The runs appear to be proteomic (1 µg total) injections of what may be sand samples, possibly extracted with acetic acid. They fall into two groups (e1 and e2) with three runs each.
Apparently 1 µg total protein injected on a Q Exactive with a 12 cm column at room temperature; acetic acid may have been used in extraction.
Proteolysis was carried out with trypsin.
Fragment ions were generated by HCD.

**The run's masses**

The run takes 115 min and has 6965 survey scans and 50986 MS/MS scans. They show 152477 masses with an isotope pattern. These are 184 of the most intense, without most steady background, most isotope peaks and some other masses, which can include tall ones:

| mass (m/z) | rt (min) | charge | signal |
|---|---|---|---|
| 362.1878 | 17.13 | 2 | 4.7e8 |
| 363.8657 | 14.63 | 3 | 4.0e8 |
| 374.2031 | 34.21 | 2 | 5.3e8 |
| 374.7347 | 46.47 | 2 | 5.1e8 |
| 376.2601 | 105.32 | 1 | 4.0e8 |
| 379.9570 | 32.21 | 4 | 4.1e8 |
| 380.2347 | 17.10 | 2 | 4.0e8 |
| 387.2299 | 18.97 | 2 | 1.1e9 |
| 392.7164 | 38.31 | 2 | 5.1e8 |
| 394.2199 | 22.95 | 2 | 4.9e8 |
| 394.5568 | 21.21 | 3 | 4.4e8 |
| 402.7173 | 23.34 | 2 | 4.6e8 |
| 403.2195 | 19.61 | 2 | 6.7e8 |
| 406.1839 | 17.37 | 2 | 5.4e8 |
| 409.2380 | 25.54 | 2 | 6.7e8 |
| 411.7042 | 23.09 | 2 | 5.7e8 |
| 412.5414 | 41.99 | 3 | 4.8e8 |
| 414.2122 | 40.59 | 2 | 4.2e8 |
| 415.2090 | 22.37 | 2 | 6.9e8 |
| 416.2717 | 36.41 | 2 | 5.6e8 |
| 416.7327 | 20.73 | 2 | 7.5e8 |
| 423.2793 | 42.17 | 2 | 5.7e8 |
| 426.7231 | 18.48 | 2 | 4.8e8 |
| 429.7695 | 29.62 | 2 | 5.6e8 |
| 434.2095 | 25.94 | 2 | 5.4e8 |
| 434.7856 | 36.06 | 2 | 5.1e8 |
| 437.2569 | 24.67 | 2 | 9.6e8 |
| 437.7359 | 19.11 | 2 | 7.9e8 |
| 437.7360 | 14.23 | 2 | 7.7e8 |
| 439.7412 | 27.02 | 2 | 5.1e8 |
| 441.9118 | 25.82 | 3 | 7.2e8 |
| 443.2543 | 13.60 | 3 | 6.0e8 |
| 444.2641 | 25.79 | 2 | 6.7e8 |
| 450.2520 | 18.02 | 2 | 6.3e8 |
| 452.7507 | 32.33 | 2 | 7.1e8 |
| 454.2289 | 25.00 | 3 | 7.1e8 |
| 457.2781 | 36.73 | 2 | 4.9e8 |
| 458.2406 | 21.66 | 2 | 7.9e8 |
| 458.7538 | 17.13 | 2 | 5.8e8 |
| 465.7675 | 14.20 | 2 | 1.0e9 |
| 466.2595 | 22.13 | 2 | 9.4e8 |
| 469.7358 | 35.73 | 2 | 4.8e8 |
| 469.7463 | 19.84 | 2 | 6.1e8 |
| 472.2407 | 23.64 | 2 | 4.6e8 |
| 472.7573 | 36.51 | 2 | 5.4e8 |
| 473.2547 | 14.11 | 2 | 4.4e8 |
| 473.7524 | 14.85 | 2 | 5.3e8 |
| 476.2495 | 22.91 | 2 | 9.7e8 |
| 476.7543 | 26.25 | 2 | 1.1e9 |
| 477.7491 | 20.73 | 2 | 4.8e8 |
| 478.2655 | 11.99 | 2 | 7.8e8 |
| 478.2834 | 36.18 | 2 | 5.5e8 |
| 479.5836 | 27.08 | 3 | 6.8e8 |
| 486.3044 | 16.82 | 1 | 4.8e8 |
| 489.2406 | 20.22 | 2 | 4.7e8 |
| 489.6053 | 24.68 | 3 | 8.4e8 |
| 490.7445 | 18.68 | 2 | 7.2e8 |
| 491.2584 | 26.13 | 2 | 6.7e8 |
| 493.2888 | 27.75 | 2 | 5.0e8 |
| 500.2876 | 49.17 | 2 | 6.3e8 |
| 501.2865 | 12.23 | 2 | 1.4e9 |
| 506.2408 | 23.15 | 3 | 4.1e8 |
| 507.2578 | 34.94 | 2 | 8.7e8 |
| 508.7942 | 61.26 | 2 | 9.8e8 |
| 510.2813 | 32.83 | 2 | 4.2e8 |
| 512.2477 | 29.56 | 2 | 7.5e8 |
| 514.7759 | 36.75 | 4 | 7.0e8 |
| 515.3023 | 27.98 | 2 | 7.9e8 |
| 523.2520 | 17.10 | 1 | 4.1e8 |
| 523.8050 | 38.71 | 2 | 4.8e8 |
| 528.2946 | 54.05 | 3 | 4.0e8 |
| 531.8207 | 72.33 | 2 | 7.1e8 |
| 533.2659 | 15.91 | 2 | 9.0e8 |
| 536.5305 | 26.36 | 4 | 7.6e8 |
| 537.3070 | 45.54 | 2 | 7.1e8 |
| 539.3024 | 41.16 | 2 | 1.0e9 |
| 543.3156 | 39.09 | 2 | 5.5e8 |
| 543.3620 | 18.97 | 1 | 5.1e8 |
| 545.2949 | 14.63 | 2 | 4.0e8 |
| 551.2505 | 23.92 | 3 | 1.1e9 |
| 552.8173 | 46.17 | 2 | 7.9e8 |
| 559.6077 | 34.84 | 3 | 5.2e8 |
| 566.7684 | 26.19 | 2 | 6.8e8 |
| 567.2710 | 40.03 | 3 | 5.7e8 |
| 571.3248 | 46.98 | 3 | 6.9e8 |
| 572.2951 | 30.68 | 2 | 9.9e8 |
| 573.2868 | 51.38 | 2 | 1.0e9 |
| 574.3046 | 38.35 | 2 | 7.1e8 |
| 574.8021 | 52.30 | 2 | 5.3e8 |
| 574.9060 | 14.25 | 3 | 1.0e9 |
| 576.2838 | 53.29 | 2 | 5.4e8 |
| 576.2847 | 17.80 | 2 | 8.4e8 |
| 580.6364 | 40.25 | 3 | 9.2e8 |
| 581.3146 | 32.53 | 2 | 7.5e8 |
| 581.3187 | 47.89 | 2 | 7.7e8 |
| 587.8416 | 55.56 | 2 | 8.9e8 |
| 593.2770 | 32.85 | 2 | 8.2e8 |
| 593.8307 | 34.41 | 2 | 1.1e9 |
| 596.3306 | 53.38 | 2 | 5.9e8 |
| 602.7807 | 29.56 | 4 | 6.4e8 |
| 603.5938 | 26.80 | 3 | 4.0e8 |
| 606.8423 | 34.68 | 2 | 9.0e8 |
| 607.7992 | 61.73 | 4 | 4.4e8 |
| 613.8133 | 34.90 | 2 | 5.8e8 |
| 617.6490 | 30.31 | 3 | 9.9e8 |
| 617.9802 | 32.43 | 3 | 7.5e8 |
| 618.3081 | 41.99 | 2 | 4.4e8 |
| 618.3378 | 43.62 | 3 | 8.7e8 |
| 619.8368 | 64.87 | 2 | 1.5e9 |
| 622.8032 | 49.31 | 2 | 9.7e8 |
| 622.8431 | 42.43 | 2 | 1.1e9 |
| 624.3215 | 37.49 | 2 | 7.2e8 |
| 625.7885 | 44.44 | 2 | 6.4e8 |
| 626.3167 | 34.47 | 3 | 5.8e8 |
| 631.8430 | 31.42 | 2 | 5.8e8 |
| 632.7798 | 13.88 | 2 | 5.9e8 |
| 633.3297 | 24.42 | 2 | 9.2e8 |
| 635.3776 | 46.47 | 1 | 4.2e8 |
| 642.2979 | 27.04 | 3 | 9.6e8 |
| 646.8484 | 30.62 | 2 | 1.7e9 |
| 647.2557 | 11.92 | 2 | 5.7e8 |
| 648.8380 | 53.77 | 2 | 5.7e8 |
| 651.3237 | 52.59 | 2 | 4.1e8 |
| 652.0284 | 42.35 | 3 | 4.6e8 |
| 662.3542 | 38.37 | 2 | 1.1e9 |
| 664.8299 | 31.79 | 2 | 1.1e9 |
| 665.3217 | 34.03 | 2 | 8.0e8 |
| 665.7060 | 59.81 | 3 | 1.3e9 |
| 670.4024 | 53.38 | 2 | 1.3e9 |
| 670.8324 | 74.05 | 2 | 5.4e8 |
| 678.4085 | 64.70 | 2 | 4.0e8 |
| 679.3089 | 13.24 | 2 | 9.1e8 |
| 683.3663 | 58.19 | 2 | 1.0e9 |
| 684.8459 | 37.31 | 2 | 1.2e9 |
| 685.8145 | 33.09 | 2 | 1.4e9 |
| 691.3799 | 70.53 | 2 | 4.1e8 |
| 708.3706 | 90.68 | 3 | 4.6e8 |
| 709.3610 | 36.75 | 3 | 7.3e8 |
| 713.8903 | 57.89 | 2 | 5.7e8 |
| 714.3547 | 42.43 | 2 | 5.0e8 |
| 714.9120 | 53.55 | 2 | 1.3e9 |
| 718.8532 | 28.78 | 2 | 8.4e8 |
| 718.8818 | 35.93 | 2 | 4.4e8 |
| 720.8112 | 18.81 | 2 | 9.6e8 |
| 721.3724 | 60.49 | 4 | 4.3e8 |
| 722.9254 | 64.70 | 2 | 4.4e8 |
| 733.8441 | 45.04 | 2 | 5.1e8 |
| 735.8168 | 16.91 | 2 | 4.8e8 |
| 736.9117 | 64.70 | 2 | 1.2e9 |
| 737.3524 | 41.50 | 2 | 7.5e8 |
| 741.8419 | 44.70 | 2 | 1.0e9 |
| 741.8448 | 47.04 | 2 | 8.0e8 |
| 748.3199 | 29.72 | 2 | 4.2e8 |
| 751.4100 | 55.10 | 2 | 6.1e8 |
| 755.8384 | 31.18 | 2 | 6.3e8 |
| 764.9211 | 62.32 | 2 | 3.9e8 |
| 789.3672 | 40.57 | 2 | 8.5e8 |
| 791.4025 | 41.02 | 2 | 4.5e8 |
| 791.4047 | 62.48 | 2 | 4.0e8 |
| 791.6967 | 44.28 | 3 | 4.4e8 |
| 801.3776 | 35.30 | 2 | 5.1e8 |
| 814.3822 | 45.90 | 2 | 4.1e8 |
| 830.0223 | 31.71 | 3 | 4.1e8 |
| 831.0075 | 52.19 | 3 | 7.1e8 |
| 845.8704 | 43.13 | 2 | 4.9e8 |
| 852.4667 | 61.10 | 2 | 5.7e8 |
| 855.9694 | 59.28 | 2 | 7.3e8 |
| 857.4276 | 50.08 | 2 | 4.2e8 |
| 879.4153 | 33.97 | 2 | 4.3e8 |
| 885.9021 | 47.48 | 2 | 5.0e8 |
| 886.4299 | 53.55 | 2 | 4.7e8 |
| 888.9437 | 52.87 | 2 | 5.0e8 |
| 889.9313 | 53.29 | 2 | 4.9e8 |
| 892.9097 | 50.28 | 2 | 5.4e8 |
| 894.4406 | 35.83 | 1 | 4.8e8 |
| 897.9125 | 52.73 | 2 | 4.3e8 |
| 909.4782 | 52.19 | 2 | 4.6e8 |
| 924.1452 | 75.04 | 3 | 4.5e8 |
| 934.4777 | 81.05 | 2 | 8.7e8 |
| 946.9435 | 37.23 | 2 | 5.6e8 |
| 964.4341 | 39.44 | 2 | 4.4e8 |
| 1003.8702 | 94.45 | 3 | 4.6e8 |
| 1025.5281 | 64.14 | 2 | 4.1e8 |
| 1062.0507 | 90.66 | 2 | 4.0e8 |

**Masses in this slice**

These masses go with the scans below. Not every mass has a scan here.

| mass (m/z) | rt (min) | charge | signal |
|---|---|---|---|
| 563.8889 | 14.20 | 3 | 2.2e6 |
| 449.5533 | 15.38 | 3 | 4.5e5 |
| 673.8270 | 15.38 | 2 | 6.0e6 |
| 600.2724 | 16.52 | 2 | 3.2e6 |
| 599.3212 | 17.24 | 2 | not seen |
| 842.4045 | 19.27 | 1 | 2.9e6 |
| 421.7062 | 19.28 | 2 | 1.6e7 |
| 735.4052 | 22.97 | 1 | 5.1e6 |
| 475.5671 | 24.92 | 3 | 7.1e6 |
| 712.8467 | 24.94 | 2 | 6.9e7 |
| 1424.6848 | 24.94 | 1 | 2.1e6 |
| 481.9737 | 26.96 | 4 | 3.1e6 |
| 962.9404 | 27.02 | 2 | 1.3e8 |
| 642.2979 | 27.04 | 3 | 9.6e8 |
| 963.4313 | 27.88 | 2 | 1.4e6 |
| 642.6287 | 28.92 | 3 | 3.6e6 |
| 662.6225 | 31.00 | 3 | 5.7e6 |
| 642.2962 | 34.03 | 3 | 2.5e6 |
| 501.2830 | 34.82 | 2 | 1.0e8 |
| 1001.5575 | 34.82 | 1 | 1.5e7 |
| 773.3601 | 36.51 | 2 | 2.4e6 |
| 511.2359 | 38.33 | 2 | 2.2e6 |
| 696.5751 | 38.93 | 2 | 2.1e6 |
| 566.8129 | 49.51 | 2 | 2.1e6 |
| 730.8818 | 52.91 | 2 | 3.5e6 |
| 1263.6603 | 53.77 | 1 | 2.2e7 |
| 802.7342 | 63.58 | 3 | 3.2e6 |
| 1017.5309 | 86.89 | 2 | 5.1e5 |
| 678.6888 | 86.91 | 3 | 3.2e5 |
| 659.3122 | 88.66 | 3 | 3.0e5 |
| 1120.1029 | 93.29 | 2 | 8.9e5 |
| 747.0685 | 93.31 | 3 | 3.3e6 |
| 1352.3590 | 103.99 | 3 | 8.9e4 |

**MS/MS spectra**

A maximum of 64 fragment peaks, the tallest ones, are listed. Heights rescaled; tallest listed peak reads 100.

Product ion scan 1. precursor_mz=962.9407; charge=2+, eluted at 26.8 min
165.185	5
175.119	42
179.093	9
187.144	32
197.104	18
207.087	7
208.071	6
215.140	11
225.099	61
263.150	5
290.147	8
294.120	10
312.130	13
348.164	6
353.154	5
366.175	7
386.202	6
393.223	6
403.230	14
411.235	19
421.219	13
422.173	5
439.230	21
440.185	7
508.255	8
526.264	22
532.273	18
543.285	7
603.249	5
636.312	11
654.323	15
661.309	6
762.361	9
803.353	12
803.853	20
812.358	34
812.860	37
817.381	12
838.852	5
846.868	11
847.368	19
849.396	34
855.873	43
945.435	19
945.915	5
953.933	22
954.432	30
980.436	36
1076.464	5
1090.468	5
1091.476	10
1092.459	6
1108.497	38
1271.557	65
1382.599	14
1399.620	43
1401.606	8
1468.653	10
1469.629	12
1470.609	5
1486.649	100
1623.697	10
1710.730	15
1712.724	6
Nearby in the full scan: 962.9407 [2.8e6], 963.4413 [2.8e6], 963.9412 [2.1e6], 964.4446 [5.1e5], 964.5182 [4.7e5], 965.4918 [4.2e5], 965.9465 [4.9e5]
Fragment matches: 175.119 (y(1)), 290.147 (y(2)), 403.230 (y(3)), 532.273 (y(4)), 661.309 (y(5)), 762.361 (y(6)), 849.396 (y(7)), 980.436 (y(8)), 1108.497 (y(9)), 1271.557 (y(10)), 1399.620 (y(11)), 1486.649 (y(12)), 1623.697 (y(13)), 812.358 (y(13)++), 1710.730 (y(14)), 855.873 (y(14)++), 215.140 (b(2)), 439.230 (b(4)), 526.264 (b(5)), 654.323 (b(6)), 817.381 (b(7)), 945.435 (b(8)), 386.202 (y(3)-NH3), 1091.476 (y(9)-NH3), 1382.599 (y(11)-NH3), 1468.653 (y(12)-H2O), 1469.629 (y(12)-NH3), 803.353 (y(13)-H2O++), 803.853 (y(13)-NH3++), 846.868 (y(14)-H2O++), 847.368 (y(14)-NH3++), 421.219 (b(4)-H2O), 508.255 (b(5)-H2O), 636.312 (b(6)-H2O), 187.144 (a(2)), 411.235 (a(4)), 953.933 (precursor-H2O++), 954.432 (precursor-NH3++), 197.104 (internal SH-CO), 207.087 (internal SH-H2O), 225.099 (internal SH), 294.120 (internal SHS-H2O), 312.130 (internal SHS), 353.154 (internal HSQ), 812.860 (y(13)++ iso1)
Best match: TISHSQYQMSTEEIDR
Certainty: 0.99

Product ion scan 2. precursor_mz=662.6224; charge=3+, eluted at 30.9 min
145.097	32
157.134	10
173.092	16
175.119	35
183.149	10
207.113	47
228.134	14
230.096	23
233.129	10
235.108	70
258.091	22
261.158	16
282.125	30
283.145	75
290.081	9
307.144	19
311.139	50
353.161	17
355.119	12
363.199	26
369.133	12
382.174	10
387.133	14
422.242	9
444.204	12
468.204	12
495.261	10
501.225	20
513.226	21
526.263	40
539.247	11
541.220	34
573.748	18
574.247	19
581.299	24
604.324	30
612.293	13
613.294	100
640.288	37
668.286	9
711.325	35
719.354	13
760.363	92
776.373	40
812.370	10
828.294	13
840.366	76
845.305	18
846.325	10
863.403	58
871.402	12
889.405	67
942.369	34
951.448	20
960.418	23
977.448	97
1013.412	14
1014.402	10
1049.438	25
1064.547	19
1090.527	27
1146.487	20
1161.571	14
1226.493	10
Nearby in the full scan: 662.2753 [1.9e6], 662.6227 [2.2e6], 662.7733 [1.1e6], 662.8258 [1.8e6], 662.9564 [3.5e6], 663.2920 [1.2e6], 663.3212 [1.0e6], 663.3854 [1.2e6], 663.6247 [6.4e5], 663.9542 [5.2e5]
Fragment matches: 175.119 (y(1)), 363.199 (y(3)), 526.263 (y(4)), 613.294 (y(5)), 760.363 (y(6)), 889.405 (y(7)), 1049.438 (y(8)), 1146.487 (y(9)), 573.748 (y(9)++), 173.092 (b(2)), 541.220 (b(5)), 640.288 (b(6)), 711.325 (b(7)), 840.366 (b(8)), 1226.493 (b(11)), 871.402 (y(7)-H2O), 145.097 (a(2)), 513.226 (a(5)), 612.293 (a(6)), 812.370 (a(8)), 369.133 (internal C(cam)AH), 387.133 (internal EPC(cam)), 468.204 (internal C(cam)AHV), 574.247 (y(9)++ iso1)
Best match: TAC(cam)AHVAEPC(cam)EFSYSTR
Certainty: 0.99
Further peaks fit a co-eluting peptide: YAINSGDC(cam)GIVR (2+), giving 235.108 (b(2)), 604.324 (y(5)), 719.354 (y(6)), 776.373 (y(7)), 863.403 (y(8)), 977.448 (y(9)), 1090.527 (y(10)), 1161.571 (y(11))

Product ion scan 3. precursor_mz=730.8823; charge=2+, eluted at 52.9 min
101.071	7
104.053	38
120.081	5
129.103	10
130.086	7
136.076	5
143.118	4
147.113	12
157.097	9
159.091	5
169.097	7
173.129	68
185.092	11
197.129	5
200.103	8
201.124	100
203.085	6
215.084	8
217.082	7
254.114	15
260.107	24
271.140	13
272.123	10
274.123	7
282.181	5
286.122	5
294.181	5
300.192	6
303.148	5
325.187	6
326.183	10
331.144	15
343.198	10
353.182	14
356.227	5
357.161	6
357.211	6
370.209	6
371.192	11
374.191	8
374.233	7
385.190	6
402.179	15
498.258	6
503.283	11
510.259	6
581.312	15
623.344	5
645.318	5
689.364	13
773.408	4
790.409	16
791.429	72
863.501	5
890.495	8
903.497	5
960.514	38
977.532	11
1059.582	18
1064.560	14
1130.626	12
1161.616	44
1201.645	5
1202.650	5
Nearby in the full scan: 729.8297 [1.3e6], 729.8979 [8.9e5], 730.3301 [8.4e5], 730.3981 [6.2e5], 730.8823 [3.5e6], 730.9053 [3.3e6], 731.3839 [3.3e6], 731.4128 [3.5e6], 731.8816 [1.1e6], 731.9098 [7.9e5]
Fragment matches: 147.113 (y(1)), 503.283 (y(4)), 689.364 (y(5)), 790.409 (y(6)), 903.497 (y(7)), 960.514 (y(8)), 1059.582 (y(9)), 1130.626 (y(10)), 1201.645 (y(11)), 260.107 (b(3)), 331.144 (b(4)), 402.179 (b(5)), 129.103 (y(1)-H2O), 130.086 (y(1)-NH3), 356.227 (y(3)-H2O), 357.211 (y(3)-NH3), 101.071 (a(2)), 303.148 (a(4)), 274.123 (internal AMA), 104.053 (M immonium), 159.091 (W immonium), 1202.650 (y(11) iso1)
Best match: GAMAAVGLTWEQVK
Certainty: 0.99
Further peaks fit a co-eluting peptide: TVVPSSVPALSEFK (2+), giving 201.124 (b(2)), 294.181 (y(2)), 300.192 (b(3)), 510.259 (y(4)), 623.344 (y(5)), 791.429 (y(7)), 890.495 (y(8)), 977.532 (y(9)), 1064.560 (y(10)), 1161.616 (y(11))

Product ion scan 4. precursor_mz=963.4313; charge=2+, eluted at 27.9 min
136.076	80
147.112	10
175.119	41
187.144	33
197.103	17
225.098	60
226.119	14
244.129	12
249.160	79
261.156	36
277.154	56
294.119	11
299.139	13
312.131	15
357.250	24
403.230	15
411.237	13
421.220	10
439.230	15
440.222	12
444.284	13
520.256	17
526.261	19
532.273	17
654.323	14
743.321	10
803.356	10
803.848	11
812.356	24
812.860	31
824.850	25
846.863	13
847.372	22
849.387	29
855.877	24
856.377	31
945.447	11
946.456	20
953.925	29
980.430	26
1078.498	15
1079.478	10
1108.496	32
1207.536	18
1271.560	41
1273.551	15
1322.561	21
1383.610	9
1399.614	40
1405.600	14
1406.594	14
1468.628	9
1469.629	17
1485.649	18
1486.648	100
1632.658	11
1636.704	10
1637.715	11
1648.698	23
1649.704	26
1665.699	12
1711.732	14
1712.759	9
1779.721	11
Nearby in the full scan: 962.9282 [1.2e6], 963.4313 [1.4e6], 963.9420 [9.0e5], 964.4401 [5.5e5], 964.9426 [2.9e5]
Fragment matches: 175.119 (y(1)), 403.230 (y(3)), 532.273 (y(4)), 849.387 (y(7)), 980.430 (y(8)), 1108.496 (y(9)), 1271.560 (y(10)), 1399.614 (y(11)), 1486.648 (y(12)), 812.356 (y(13)++), 855.877 (y(14)++), 439.230 (b(4)), 526.261 (b(5)), 654.323 (b(6)), 945.447 (b(8)), 1468.628 (y(12)-H2O), 1469.629 (y(12)-NH3), 803.356 (y(13)-H2O++), 803.848 (y(13)-NH3++), 846.863 (y(14)-H2O++), 421.220 (b(4)-H2O), 187.144 (a(2)), 411.237 (a(4)), 953.925 (precursor-H2O++), 197.103 (internal SH-CO), 225.098 (internal SH), 294.119 (internal SHS-H2O), 312.131 (internal SHS), 136.076 (Y immonium), 812.860 (y(13)++ iso1), 847.372 (y(14)-H2O++ iso1), 856.377 (y(14)++ iso1), 946.456 (b(8) iso1)
Best match: TISHSQYQMSTEEIDR with an M+1 precursor
Certainty: 0.90

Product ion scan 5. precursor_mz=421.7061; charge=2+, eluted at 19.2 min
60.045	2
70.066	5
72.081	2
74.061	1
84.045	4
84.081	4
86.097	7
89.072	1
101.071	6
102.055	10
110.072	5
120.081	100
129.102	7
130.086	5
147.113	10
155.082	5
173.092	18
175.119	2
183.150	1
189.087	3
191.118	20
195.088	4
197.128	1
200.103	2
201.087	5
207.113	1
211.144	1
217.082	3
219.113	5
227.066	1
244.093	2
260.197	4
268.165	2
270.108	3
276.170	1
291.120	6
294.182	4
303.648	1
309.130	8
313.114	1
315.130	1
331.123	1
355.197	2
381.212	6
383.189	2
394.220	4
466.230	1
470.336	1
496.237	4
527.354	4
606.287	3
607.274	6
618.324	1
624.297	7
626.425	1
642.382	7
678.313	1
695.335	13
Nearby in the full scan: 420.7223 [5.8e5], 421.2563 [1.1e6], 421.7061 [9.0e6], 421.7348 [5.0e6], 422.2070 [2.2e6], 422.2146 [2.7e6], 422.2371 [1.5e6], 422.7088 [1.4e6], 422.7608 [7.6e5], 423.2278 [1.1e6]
Fragment matches: 147.113 (y(1)), 294.182 (y(2)), 381.212 (y(3)), 496.237 (y(4)), 624.297 (y(5)), 695.335 (y(6)), 219.113 (b(2)), 129.102 (y(1)-H2O), 130.086 (y(1)-NH3), 276.170 (y(2)-H2O), 606.287 (y(5)-H2O), 607.274 (y(5)-NH3), 303.648 (y(5)-H2O++), 678.313 (y(6)-NH3), 191.118 (a(2)), 200.103 (internal AQ), 244.093 (internal QD), 313.114 (internal QDS-H2O), 315.130 (internal AQD), 331.123 (internal QDS), 60.045 (S immonium), 84.045 (Q-NH3 immonium), 84.081 (K-NH3 immonium), 101.071 (Q immonium), 120.081 (F immonium)
Best match: FAQDSFK
Certainty: 0.99

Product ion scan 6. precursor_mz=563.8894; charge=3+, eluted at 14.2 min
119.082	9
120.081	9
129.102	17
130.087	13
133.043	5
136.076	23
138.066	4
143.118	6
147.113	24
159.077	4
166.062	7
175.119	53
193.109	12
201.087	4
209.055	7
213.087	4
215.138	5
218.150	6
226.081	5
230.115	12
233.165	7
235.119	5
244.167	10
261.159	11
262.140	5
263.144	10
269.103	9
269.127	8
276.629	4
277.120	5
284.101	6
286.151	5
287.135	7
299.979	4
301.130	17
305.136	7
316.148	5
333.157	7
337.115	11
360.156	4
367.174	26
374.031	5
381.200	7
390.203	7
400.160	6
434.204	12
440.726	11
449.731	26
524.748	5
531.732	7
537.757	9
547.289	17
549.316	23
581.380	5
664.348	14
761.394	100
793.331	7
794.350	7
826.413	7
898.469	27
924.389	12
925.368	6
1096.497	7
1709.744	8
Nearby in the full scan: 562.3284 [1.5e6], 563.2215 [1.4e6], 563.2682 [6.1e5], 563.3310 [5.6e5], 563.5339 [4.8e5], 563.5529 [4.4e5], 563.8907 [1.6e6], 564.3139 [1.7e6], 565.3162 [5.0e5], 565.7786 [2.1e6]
Fragment matches: nothing assigned
Best match: no confident match

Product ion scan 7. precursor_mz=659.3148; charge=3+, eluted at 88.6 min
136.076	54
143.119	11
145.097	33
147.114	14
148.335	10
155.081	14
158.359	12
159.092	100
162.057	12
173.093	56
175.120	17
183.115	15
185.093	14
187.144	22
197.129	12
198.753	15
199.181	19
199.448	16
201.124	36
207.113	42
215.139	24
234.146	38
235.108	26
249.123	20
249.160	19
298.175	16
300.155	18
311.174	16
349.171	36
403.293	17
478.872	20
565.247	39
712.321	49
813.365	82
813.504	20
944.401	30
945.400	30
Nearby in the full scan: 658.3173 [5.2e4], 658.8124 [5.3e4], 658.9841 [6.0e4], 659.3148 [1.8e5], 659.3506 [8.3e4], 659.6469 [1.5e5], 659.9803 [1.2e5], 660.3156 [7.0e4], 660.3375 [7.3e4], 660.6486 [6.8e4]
Fragment matches: 147.114 (y(1)), 234.146 (y(2)), 349.171 (y(3)), 565.247 (y(5)), 712.321 (y(6)), 813.365 (y(7)), 944.401 (y(8)), 173.093 (b(2)), 155.081 (b(2)-H2O), 145.097 (a(2)), 187.144 (internal LT-CO), 197.129 (internal LT-H2O), 215.139 (internal LT), 249.123 (internal TF), 159.092 (W immonium), 945.400 (y(8) iso1)
Best match: TALTTIMNWMTFTDDSK
Certainty: 0.90

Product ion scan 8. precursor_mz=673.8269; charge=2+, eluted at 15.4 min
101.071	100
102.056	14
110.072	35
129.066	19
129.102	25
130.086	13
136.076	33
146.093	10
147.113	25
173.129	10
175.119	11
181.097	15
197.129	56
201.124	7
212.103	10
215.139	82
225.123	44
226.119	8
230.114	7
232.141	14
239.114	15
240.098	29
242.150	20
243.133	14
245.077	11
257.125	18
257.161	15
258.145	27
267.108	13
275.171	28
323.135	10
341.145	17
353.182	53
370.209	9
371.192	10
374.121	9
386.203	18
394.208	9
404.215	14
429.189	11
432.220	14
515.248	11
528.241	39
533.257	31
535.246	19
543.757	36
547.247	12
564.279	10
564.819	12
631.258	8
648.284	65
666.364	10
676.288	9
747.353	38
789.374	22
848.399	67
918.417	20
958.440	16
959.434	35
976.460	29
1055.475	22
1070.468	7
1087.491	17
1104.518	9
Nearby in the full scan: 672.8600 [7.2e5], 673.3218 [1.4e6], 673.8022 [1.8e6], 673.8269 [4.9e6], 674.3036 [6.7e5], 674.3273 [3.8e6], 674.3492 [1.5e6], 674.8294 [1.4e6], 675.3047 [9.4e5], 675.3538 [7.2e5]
Fragment matches: 147.113 (y(1)), 275.171 (y(2)), 404.215 (y(3)), 533.257 (y(4)), 648.284 (y(5)), 747.353 (y(6)), 848.399 (y(7)), 976.460 (y(8)), 1104.518 (y(9)), 243.133 (b(2)), 371.192 (b(3)), 129.102 (y(1)-H2O), 130.086 (y(1)-NH3), 257.161 (y(2)-H2O), 258.145 (y(2)-NH3), 386.203 (y(3)-H2O), 515.248 (y(4)-H2O), 631.258 (y(5)-NH3), 958.440 (y(8)-H2O), 959.434 (y(8)-NH3), 1087.491 (y(9)-NH3), 543.757 (y(9)-H2O++), 225.123 (b(2)-H2O), 353.182 (b(3)-H2O), 102.056 (a(1)), 215.139 (a(2)), 173.129 (internal TV-CO), 201.124 (internal TV), 212.103 (internal QT-H2O), 230.114 (internal QT), 242.150 (internal LQ), 245.077 (internal DE), 257.125 (internal QQ), 370.209 (internal LQQ), 374.121 (internal DEE), 101.071 (Q immonium)
Best match: ELQQTVDEEQK
Certainty: 0.99
Further peaks fit a co-eluting peptide: YQHELEDAEGR (2+), giving 175.119 (y(1)), 232.141 (y(2)), 429.189 (b(3)), 432.220 (y(4)), 547.247 (y(5)), 676.288 (y(6)), 789.374 (y(7)), 918.417 (y(8)), 1055.475 (y(9))

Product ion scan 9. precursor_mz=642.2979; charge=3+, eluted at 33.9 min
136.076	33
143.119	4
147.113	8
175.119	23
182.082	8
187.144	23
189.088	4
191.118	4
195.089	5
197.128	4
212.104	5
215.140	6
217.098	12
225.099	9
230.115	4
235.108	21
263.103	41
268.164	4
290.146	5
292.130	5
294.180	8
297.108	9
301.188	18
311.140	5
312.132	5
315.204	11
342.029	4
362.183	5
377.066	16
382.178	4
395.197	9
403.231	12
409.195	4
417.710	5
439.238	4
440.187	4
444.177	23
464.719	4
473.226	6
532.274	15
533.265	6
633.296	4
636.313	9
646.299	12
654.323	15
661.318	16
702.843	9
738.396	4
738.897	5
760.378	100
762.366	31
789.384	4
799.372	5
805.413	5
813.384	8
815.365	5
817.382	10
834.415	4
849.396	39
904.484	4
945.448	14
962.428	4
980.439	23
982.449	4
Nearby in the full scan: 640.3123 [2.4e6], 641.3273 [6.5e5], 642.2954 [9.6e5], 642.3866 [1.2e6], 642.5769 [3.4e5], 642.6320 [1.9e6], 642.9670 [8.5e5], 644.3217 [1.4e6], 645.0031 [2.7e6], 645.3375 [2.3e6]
Same neutral mass as scan 1, at another charge, but 7 min later. Shared peaks include that scan's y(1), y(2), y(3), y(4), y(5), y(6), y(7) and y(8).
Fragment matches: 175.119 (y(1)), 290.146 (y(2)), 403.231 (y(3)), 532.274 (y(4)), 661.318 (y(5)), 762.366 (y(6)), 849.396 (y(7)), 980.439 (y(8)), 215.140 (b(2)), 654.323 (b(6)), 817.382 (b(7)), 409.195 (b(7)++), 945.448 (b(8)), 473.226 (b(8)++), 962.428 (y(8)-H2O), 197.128 (b(2)-H2O), 636.313 (b(6)-H2O), 799.372 (b(7)-H2O), 464.719 (b(8)-NH3++), 187.144 (a(2)), 189.088 (internal ST), 225.099 (internal SH), 292.130 (internal QY), 312.132 (internal SHS), 440.187 (internal SHSQ), 136.076 (Y immonium)
Best match: TISHSQYQMSTEEIDR
Certainty: 0.99

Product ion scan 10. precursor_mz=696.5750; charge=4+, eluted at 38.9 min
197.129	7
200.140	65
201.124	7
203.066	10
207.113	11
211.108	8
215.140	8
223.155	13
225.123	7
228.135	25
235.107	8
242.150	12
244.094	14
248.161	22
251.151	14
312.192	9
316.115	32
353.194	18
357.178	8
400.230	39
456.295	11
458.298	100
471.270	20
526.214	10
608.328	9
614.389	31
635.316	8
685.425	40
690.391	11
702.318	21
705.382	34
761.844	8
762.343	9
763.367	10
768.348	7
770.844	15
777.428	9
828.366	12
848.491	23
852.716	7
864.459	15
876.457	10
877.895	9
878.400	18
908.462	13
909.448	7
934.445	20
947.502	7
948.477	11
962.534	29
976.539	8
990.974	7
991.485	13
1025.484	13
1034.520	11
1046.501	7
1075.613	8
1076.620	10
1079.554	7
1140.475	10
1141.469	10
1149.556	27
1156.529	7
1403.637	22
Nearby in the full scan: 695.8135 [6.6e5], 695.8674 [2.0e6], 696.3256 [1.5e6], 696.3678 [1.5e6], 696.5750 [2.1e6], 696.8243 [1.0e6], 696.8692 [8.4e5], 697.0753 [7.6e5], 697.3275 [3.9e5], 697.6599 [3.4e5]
Fragment matches: 400.230 (y(4)), 471.270 (y(5)), 608.328 (y(6)), 705.382 (y(7)), 353.194 (y(7)++), 948.477 (y(9)), 1403.637 (y(13)), 702.318 (y(13)++), 770.844 (y(14)++), 828.366 (y(15)++), 877.895 (y(16)++), 934.445 (y(17)++), 990.974 (y(18)++), 228.135 (b(2)), 1156.529 (b(20)++), 761.844 (y(14)-H2O++), 762.343 (y(14)-NH3++), 1046.501 (y(19)-NH3++), 211.108 (b(2)-NH3), 200.140 (a(2)), 357.178 (internal DQL), 878.400 (y(16)++ iso1)
Best match: NLSDEDQLLVDHPQDDNEPHAPGAR with an M+1 precursor
Certainty: 0.99

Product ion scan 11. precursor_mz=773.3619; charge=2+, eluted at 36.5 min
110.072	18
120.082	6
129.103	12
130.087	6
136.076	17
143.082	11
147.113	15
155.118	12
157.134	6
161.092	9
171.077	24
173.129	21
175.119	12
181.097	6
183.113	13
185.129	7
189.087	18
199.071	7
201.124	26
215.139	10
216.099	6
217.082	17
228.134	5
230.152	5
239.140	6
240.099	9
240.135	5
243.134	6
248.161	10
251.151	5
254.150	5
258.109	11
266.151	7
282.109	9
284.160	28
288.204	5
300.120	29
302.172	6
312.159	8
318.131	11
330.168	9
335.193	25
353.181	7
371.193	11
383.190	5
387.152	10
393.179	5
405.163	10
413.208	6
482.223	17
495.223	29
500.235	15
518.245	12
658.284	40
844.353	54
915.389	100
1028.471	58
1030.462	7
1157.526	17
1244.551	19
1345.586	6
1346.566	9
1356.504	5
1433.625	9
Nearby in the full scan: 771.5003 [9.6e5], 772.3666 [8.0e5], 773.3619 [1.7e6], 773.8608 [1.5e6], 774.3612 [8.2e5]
Fragment matches: 147.113 (y(1)), 248.161 (y(2)), 335.193 (y(3)), 495.223 (y(4)), 658.284 (y(5)), 844.353 (y(7)), 915.389 (y(8)), 1028.471 (y(9)), 1157.526 (y(10)), 1244.551 (y(11)), 1345.586 (y(12)), 201.124 (b(2)), 302.172 (b(3)), 518.245 (b(5)), 129.103 (y(1)-H2O), 130.087 (y(1)-NH3), 230.152 (y(2)-H2O), 183.113 (b(2)-H2O), 284.160 (b(3)-H2O), 371.193 (b(4)-H2O), 500.235 (b(5)-H2O), 173.129 (a(2)), 143.082 (internal AA), 157.134 (internal IA-CO), 161.092 (internal ST-CO), 171.077 (internal ST-H2O), 185.129 (internal IA), 189.087 (internal ST), 199.071 (internal SE-H2O), 215.139 (internal EI-CO), 217.082 (internal SE), 243.134 (internal EI), 258.109 (internal AAD), 300.120 (internal TSE-H2O), 312.159 (internal SEI-H2O), 318.131 (internal TSE), 330.168 (internal SEI), 405.163 (internal STSE), 136.076 (Y immonium)
Best match: LSTSEIAADYC(cam)STK
Certainty: 0.99

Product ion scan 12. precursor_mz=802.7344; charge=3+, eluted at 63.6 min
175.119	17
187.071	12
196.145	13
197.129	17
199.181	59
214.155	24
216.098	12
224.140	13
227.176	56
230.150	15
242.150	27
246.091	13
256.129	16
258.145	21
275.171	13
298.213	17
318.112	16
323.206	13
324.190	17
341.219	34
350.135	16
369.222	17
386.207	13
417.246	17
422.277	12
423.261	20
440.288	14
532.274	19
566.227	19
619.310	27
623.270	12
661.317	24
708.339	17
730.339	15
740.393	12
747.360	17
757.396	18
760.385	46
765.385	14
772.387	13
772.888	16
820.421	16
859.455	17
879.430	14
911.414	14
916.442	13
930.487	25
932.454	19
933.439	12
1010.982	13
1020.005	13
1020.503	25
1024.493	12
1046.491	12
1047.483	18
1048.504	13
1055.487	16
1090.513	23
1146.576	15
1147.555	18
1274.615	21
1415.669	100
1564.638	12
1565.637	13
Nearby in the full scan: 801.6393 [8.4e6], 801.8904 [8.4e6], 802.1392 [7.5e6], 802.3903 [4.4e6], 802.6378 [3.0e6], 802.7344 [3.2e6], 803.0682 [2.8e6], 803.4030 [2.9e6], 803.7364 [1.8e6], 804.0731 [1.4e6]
Fragment matches: 175.119 (y(1)), 417.246 (y(3)), 532.274 (y(4)), 661.317 (y(5)), 760.385 (y(6)), 859.455 (y(7)), 930.487 (y(8)), 1146.576 (y(10)), 1415.669 (y(13)), 708.339 (y(13)++), 772.387 (y(14)++), 1090.513 (y(19)++), 227.176 (b(2)), 298.213 (b(3)), 1046.491 (y(18)-NH3++), 730.339 (b(13)-NH3++), 199.181 (a(2)), 350.135 (internal AYD), 566.227 (internal YDWT), 772.888 (y(14)++ iso1)
Best match: ILAYDWTKPGDTDAVVEDIER
Certainty: 0.99
Further peaks fit a co-eluting peptide: QLVVMGEMNYGENTIHININGQQSQEQK (4+), giving 242.150 (b(2)), 275.171 (y(2)), 341.219 (b(3)), 440.288 (b(4)), 619.310 (y(5)), 747.360 (y(6)), 757.396 (b(7))

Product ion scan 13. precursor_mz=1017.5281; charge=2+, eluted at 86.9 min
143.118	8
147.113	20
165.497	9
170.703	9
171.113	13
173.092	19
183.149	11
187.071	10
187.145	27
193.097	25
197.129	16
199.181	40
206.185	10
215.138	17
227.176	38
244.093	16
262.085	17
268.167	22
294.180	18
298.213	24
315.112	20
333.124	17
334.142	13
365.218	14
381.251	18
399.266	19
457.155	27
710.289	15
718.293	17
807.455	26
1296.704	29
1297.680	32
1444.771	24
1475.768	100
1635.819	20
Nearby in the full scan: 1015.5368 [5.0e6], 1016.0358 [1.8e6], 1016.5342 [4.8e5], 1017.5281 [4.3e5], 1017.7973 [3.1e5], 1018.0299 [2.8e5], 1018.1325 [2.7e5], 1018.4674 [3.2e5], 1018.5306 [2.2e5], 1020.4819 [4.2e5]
Fragment matches: 147.113 (y(1)), 294.180 (y(2)), 365.218 (y(3)), 807.455 (y(7)), 1475.768 (y(13)), 1635.819 (y(14)), 227.176 (b(2)), 298.213 (b(3)), 399.266 (b(4)), 381.251 (b(4)-H2O), 199.181 (a(2)), 173.092 (internal AT), 262.085 (internal TC(cam)), 315.112 (internal ATC(cam)-H2O), 333.124 (internal ATC(cam)), 457.155 (internal PDED)
Best match: LIATC(cam)PDEDLVSELLAFK
Certainty: 0.90

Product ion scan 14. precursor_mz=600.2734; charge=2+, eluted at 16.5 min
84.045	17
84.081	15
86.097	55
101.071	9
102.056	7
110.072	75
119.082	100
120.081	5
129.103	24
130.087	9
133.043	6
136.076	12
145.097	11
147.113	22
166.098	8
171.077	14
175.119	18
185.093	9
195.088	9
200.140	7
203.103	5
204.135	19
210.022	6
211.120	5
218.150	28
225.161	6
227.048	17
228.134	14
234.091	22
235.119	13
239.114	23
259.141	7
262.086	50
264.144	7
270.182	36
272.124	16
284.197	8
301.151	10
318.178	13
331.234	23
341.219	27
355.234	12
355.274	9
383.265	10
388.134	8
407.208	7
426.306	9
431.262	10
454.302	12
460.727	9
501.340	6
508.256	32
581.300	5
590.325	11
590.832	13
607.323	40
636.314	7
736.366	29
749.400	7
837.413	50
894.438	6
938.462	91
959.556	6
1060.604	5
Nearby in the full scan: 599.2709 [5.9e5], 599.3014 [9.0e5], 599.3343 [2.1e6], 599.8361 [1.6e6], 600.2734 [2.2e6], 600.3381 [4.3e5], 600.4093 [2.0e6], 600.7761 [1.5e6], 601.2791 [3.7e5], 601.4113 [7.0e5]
Fragment matches: 175.119 (y(1)), 407.208 (y(3)), 508.256 (y(4)), 607.323 (y(5)), 736.366 (y(6)), 837.413 (y(7)), 938.462 (y(8)), 262.086 (b(2)), 259.141 (y(2)-NH3), 460.727 (y(8)-H2O++), 234.091 (a(2)), 84.045 (E-H2O immonium), 102.056 (E immonium), 133.043 (C(cam) immonium)
Best match: TC(cam)TTEVTMTR
Certainty: 0.99
Further peaks fit a co-eluting peptide: HTSQVTILNGK (2+), giving 147.113 (y(1)), 204.135 (y(2)), 239.114 (b(2)), 318.178 (y(3)), 431.262 (y(4)), 959.556 (y(9)), 1060.604 (y(10))

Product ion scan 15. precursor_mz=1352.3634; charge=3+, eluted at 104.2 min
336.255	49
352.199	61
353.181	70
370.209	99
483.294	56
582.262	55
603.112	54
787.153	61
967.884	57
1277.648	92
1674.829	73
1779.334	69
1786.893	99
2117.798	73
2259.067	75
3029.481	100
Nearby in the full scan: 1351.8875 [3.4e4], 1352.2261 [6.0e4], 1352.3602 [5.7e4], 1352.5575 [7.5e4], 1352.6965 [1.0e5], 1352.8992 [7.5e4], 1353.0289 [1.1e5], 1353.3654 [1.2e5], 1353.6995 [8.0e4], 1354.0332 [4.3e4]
Fragment matches: 1277.648 (y(23)++)
Best match: SVDPNLLTPYKNTGAANASLRQISEDAFYVVNEVVMK with an M+1 precursor
Certainty: 0.40
Lower-ranked matches: MPC(cam)AQRSWLANLSVVAQLLNFGALC(cam)YGRQPQPGPVR 0.15; other 0.45

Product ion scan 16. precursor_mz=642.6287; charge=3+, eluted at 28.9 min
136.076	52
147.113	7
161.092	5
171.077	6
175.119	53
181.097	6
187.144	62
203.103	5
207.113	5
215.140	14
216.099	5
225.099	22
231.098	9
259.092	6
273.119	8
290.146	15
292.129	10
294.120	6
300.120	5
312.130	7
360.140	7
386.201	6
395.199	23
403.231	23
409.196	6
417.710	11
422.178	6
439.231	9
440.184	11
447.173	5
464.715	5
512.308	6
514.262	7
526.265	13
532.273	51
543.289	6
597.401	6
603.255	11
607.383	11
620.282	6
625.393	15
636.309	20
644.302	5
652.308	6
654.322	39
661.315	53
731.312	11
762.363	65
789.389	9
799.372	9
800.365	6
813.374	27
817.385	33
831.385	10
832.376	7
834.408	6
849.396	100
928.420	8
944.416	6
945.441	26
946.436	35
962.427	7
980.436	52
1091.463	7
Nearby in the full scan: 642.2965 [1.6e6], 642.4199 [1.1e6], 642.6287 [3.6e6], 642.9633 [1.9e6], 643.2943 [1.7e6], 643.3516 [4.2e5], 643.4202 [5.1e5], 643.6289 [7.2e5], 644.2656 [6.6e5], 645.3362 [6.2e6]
Fragment matches: 175.119 (y(1)), 290.146 (y(2)), 403.231 (y(3)), 532.273 (y(4)), 661.315 (y(5)), 762.363 (y(6)), 849.396 (y(7)), 980.436 (y(8)), 215.140 (b(2)), 439.231 (b(4)), 526.265 (b(5)), 654.322 (b(6)), 817.385 (b(7)), 409.196 (b(7)++), 945.441 (b(8)), 273.119 (y(2)-NH3), 386.201 (y(3)-NH3), 514.262 (y(4)-H2O), 831.385 (y(7)-H2O), 832.376 (y(7)-NH3), 962.427 (y(8)-H2O), 1091.463 (y(9)-NH3), 636.309 (b(6)-H2O), 799.372 (b(7)-H2O), 800.365 (b(7)-NH3), 928.420 (b(8)-NH3), 464.715 (b(8)-NH3++), 187.144 (a(2)), 789.389 (a(7)), 203.103 (internal TE-CO), 216.099 (internal SQ), 225.099 (internal SH), 231.098 (internal TE), 259.092 (internal EE), 292.129 (internal QY), 294.120 (internal SHS-H2O), 312.130 (internal SHS), 360.140 (internal TEE), 447.173 (internal STEE), 136.076 (Y immonium), 946.436 (b(8) iso1)
Best match: TISHSQYQMSTEEIDR with an M+1 precursor
Certainty: 0.90

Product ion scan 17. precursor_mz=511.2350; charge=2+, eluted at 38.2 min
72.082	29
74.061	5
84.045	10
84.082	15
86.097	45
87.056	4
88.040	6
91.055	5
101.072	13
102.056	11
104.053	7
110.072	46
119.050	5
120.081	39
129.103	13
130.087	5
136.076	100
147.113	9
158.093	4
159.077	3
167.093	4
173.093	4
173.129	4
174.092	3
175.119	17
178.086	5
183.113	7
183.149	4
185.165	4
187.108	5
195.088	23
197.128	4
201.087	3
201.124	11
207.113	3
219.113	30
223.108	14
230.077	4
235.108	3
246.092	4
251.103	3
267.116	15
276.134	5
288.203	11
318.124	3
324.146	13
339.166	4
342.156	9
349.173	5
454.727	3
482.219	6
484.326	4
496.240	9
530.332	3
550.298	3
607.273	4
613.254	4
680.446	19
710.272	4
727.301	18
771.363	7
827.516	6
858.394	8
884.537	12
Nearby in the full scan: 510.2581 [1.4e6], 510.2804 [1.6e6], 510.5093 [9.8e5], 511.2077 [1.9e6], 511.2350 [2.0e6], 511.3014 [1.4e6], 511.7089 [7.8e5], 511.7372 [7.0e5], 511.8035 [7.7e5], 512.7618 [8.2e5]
Fragment matches: 147.113 (y(1)), 349.173 (y(3)), 496.240 (y(4)), 771.363 (y(6)), 858.394 (y(7)), 251.103 (b(2)), 129.103 (y(1)-H2O), 130.087 (y(1)-NH3), 607.273 (y(5)-NH3), 223.108 (a(2)), 84.045 (Q-NH3 immonium), 84.082 (K-NH3 immonium), 88.040 (D immonium), 101.072 (Q immonium), 120.081 (F immonium), 136.076 (Y immonium)
Best match: YSFQFSDK
Certainty: 0.99
Further peaks fit a co-eluting peptide: HGFPVPVLR (2+), giving 175.119 (y(1)), 195.088 (b(2)), 288.203 (y(2)), 342.156 (b(3)), 484.326 (y(4)), 680.446 (y(6)), 827.516 (y(7)), 884.537 (y(8))

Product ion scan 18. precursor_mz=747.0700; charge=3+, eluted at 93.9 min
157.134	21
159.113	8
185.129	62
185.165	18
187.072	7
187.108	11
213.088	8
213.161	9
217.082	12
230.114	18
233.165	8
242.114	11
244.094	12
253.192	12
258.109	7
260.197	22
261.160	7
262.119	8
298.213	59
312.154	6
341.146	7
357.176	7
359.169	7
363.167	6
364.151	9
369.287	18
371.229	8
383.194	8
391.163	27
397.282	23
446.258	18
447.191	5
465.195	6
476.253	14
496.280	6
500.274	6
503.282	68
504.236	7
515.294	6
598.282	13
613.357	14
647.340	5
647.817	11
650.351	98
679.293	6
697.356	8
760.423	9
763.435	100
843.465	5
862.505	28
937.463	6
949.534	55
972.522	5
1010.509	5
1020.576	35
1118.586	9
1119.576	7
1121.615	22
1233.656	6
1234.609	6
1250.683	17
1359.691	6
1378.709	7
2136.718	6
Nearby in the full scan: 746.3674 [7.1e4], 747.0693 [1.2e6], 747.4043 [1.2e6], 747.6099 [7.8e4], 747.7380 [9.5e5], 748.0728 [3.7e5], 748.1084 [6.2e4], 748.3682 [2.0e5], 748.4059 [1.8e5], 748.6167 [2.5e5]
Fragment matches: 260.197 (y(2)), 446.258 (y(4)), 503.282 (y(5)), 650.351 (y(6)), 763.435 (y(7)), 862.505 (y(8)), 949.534 (y(9)), 1020.576 (y(10)), 1121.615 (y(11)), 1378.709 (y(13)), 185.129 (b(2)), 298.213 (b(3)), 397.282 (b(4)), 613.357 (b(6)), 760.423 (b(7)), 1118.586 (b(10)), 371.229 (y(3)-H2O), 843.465 (b(8)-H2O), 1359.691 (b(13)-H2O), 157.134 (a(2)), 369.287 (a(4)), 159.113 (internal VS-CO), 185.165 (internal LV-CO), 187.072 (internal GE), 187.108 (internal VS), 213.161 (internal LV), 217.082 (internal SE), 230.114 (internal TQ), 233.165 (internal IF-CO), 244.094 (internal GGE), 258.109 (internal QE), 261.160 (internal IF), 262.119 (internal FGG), 357.176 (internal GGEI), 364.151 (internal SEF), 391.163 (internal FGGE), 465.195 (internal SEFT)
Best match: LALVSEFTQETASVIFGGEIK
Certainty: 0.99

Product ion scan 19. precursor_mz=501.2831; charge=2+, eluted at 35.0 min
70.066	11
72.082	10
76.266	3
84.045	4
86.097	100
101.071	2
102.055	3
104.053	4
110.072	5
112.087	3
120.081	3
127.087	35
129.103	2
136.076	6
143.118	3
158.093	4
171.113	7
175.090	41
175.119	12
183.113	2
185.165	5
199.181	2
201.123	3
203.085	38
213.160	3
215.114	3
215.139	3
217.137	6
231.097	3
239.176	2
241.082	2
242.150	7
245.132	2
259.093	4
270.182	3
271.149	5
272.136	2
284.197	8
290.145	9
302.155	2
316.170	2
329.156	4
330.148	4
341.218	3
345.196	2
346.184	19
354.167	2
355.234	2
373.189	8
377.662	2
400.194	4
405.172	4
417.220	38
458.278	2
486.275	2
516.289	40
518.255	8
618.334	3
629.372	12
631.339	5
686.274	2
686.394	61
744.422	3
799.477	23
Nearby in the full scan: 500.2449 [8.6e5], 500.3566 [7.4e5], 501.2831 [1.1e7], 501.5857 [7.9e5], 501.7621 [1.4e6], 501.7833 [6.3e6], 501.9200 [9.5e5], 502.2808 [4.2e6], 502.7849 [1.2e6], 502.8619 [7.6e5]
Fragment matches: 175.119 (y(1)), 346.184 (y(4)), 417.220 (y(5)), 516.289 (y(6)), 629.372 (y(7)), 686.394 (y(8)), 799.477 (y(9)), 203.085 (b(2)), 316.170 (b(3)), 373.189 (b(4)), 486.275 (b(5)), 158.093 (y(1)-NH3), 215.114 (y(2)-NH3), 272.136 (y(3)-NH3), 329.156 (y(4)-NH3), 400.194 (y(5)-NH3), 175.090 (a(2)), 345.196 (a(4)), 458.278 (a(5)), 143.118 (internal IG-CO), 171.113 (internal IG), 185.165 (internal LV-CO), 213.160 (internal LV), 217.137 (internal MI-CO), 245.132 (internal MI), 270.182 (internal GLV), 284.197 (internal IGL), 302.155 (internal MIG), 341.218 (internal GLVA), 72.082 (V immonium), 86.097 (L/I immonium), 104.053 (M immonium), 112.087 (R-NH3 immonium)
Best match: AMIGLVAGGGR
Certainty: 0.99

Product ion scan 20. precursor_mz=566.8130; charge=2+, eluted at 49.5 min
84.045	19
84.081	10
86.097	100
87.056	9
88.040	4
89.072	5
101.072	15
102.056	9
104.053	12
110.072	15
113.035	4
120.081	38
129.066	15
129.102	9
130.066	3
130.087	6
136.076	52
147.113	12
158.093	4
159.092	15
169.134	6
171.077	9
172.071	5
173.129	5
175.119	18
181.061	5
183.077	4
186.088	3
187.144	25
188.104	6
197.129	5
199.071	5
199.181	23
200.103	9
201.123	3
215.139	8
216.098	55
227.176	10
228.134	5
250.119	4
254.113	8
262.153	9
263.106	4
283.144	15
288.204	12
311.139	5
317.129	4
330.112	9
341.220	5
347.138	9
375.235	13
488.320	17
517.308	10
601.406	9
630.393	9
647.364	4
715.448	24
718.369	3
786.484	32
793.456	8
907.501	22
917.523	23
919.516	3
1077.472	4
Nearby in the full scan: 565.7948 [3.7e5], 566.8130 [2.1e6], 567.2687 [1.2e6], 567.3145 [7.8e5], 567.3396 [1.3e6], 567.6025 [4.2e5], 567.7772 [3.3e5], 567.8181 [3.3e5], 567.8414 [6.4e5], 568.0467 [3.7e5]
Fragment matches: 175.119 (y(1)), 262.153 (y(2)), 375.235 (y(3)), 488.320 (y(4)), 601.406 (y(5)), 715.448 (y(6)), 786.484 (y(7)), 917.523 (y(8)), 216.098 (b(2)), 347.138 (b(3)), 158.093 (y(1)-NH3), 199.071 (b(2)-NH3), 330.112 (b(3)-NH3), 188.104 (a(2)), 173.129 (internal LS-CO), 186.088 (internal AN), 201.123 (internal LS), 228.134 (internal NL), 317.129 (internal NMA), 86.097 (L/I immonium), 87.056 (N immonium), 104.053 (M immonium)
Best match: TNMANLLLSR
Certainty: 0.99
Further peaks fit a co-eluting peptide: LLNYLTLQR (2+), giving 227.176 (b(2)), 341.220 (b(3)), 517.308 (y(4)), 630.393 (y(5)), 793.456 (y(6)), 907.501 (y(7))

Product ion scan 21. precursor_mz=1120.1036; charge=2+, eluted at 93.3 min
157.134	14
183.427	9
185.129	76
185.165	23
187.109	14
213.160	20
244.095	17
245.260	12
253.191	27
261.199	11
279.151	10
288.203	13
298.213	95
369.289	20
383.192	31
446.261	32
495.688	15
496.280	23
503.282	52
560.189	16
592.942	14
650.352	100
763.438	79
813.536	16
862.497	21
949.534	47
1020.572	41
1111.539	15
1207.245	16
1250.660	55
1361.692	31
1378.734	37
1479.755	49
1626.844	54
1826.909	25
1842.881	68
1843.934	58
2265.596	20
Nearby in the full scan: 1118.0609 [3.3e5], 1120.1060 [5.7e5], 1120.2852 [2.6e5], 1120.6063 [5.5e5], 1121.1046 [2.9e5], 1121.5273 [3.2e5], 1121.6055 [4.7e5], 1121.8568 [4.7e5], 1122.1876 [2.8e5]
Same neutral mass as scan 18, at another charge. The peaks in common include scan 18's y(4), y(5), y(6), y(7), y(8), y(9), y(10) and y(13).
Fragment matches: 446.261 (y(4)), 503.282 (y(5)), 650.352 (y(6)), 763.438 (y(7)), 862.497 (y(8)), 949.534 (y(9)), 1020.572 (y(10)), 1250.660 (y(12)), 1378.734 (y(13)), 1479.755 (y(14)), 1626.844 (y(15)), 185.129 (b(2)), 298.213 (b(3)), 1361.692 (y(13)-NH3), 157.134 (a(2)), 185.165 (internal LV-CO), 187.109 (internal VS), 213.160 (internal LV), 244.095 (internal GGE)
Best match: LALVSEFTQETASVIFGGEIK
Certainty: 0.99

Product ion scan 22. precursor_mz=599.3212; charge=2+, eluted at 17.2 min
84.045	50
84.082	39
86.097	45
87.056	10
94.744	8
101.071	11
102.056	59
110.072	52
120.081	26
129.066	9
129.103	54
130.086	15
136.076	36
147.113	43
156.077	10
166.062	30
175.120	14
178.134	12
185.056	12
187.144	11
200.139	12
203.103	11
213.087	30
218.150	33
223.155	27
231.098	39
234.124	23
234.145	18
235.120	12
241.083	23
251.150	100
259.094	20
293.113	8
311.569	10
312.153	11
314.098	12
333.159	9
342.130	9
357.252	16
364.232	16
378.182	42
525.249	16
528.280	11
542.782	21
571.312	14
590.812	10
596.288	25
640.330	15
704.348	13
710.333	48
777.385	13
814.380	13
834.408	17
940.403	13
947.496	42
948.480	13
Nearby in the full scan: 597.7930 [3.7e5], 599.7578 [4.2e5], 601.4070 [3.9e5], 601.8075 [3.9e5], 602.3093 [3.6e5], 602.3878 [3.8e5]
Fragment matches: 147.113 (y(1)), 234.145 (y(2)), 640.330 (y(6)), 777.385 (y(7)), 834.408 (y(8)), 947.496 (y(9)), 542.782 (y(10)++), 251.150 (b(2)), 364.232 (b(3)), 129.103 (y(1)-H2O), 130.086 (y(1)-NH3), 312.153 (y(6)-NH3++), 223.155 (a(2)), 590.812 (precursor-NH3++), 84.082 (K-NH3 immonium), 86.097 (L/I immonium), 110.072 (H immonium), 120.081 (F immonium)
Best match: LHLGHTFSASK
Certainty: 0.99
Further peaks fit a co-eluting peptide: EETENAFC(cam)AK (2+), giving 218.150 (y(2)), 259.094 (b(2)), 378.182 (y(3)), 525.249 (y(4)), 596.288 (y(5)), 710.333 (y(6))

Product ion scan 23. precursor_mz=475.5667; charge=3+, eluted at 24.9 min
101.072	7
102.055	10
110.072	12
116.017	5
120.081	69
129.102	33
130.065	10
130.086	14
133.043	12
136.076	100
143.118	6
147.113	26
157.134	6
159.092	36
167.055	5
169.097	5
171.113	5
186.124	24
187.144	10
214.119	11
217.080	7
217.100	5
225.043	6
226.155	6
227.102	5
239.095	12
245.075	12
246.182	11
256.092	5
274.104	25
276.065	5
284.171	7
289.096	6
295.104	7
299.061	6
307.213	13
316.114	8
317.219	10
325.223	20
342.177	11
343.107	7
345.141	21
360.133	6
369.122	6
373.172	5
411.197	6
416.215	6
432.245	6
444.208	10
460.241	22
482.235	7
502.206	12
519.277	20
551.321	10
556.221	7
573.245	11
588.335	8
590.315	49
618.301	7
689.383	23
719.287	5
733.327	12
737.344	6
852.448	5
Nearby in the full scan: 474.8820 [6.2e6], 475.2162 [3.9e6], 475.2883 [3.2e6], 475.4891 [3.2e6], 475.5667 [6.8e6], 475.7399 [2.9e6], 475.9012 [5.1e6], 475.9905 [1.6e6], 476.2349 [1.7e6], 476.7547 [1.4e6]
Fragment matches: 147.113 (y(1)), 246.182 (y(2)), 317.219 (y(3)), 432.245 (y(4)), 519.277 (y(5)), 590.315 (y(6)), 689.383 (y(7)), 852.448 (y(8)), 214.119 (b(2)), 342.177 (b(3)), 502.206 (b(4)), 573.245 (b(5)), 129.102 (y(1)-H2O), 130.086 (y(1)-NH3), 556.221 (b(5)-NH3), 719.287 (b(6)-NH3), 186.124 (a(2)), 256.092 (internal ASD-H2O), 274.104 (internal ASD), 345.141 (internal ASDA), 360.133 (internal QC(cam)A), 373.172 (internal VASD), 101.072 (Q immonium), 133.043 (C(cam) immonium), 136.076 (Y immonium)
Best match: NVQC(cam)AYVASDAVK
Certainty: 0.99

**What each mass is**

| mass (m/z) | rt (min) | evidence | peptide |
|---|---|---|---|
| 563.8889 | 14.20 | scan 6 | unknown |
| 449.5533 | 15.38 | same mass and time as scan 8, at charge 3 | ELQQTVDEEQK |
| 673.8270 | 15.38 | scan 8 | ELQQTVDEEQK |
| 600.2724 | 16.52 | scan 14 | TC(cam)TTEVTMTR |
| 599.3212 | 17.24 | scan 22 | LHLGHTFSASK |
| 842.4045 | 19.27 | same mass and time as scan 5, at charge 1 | FAQDSFK |
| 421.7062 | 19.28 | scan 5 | FAQDSFK |
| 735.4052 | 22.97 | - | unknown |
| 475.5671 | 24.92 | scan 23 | NVQC(cam)AYVASDAVK |
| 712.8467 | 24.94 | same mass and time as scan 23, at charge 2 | NVQC(cam)AYVASDAVK |
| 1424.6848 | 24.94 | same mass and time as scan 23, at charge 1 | NVQC(cam)AYVASDAVK |
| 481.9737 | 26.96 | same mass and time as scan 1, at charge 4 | TISHSQYQMSTEEIDR |
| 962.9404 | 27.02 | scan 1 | TISHSQYQMSTEEIDR |
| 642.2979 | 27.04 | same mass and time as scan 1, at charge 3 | TISHSQYQMSTEEIDR |
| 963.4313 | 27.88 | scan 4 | TISHSQYQMSTEEIDR with an M+1 precursor |
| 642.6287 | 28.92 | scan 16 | TISHSQYQMSTEEIDR with an M+1 precursor |
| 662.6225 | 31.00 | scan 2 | TAC(cam)AHVAEPC(cam)EFSYSTR |
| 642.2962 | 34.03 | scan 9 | TISHSQYQMSTEEIDR |
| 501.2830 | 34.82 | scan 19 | AMIGLVAGGGR |
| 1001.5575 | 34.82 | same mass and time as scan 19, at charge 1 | AMIGLVAGGGR |
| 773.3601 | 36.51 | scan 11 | LSTSEIAADYC(cam)STK |
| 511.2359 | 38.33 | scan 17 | YSFQFSDK |
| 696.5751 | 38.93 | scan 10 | NLSDEDQLLVDHPQDDNEPHAPGAR with an M+1 precursor |
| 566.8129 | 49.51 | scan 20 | TNMANLLLSR |
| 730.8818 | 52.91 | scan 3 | GAMAAVGLTWEQVK |
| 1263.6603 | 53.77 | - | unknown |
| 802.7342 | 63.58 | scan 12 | ILAYDWTKPGDTDAVVEDIER |
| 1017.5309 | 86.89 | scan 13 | LIATC(cam)PDEDLVSELLAFK |
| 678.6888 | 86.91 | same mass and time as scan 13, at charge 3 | LIATC(cam)PDEDLVSELLAFK |
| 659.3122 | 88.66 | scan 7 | TALTTIMNWMTFTDDSK |
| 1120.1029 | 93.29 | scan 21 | LALVSEFTQETASVIFGGEIK |
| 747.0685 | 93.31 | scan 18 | LALVSEFTQETASVIFGGEIK |
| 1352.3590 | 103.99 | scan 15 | SVDPNLLTPYKNTGAANASLRQISEDAFYVVNEVVMK with an M+1 precursor (only a guess) |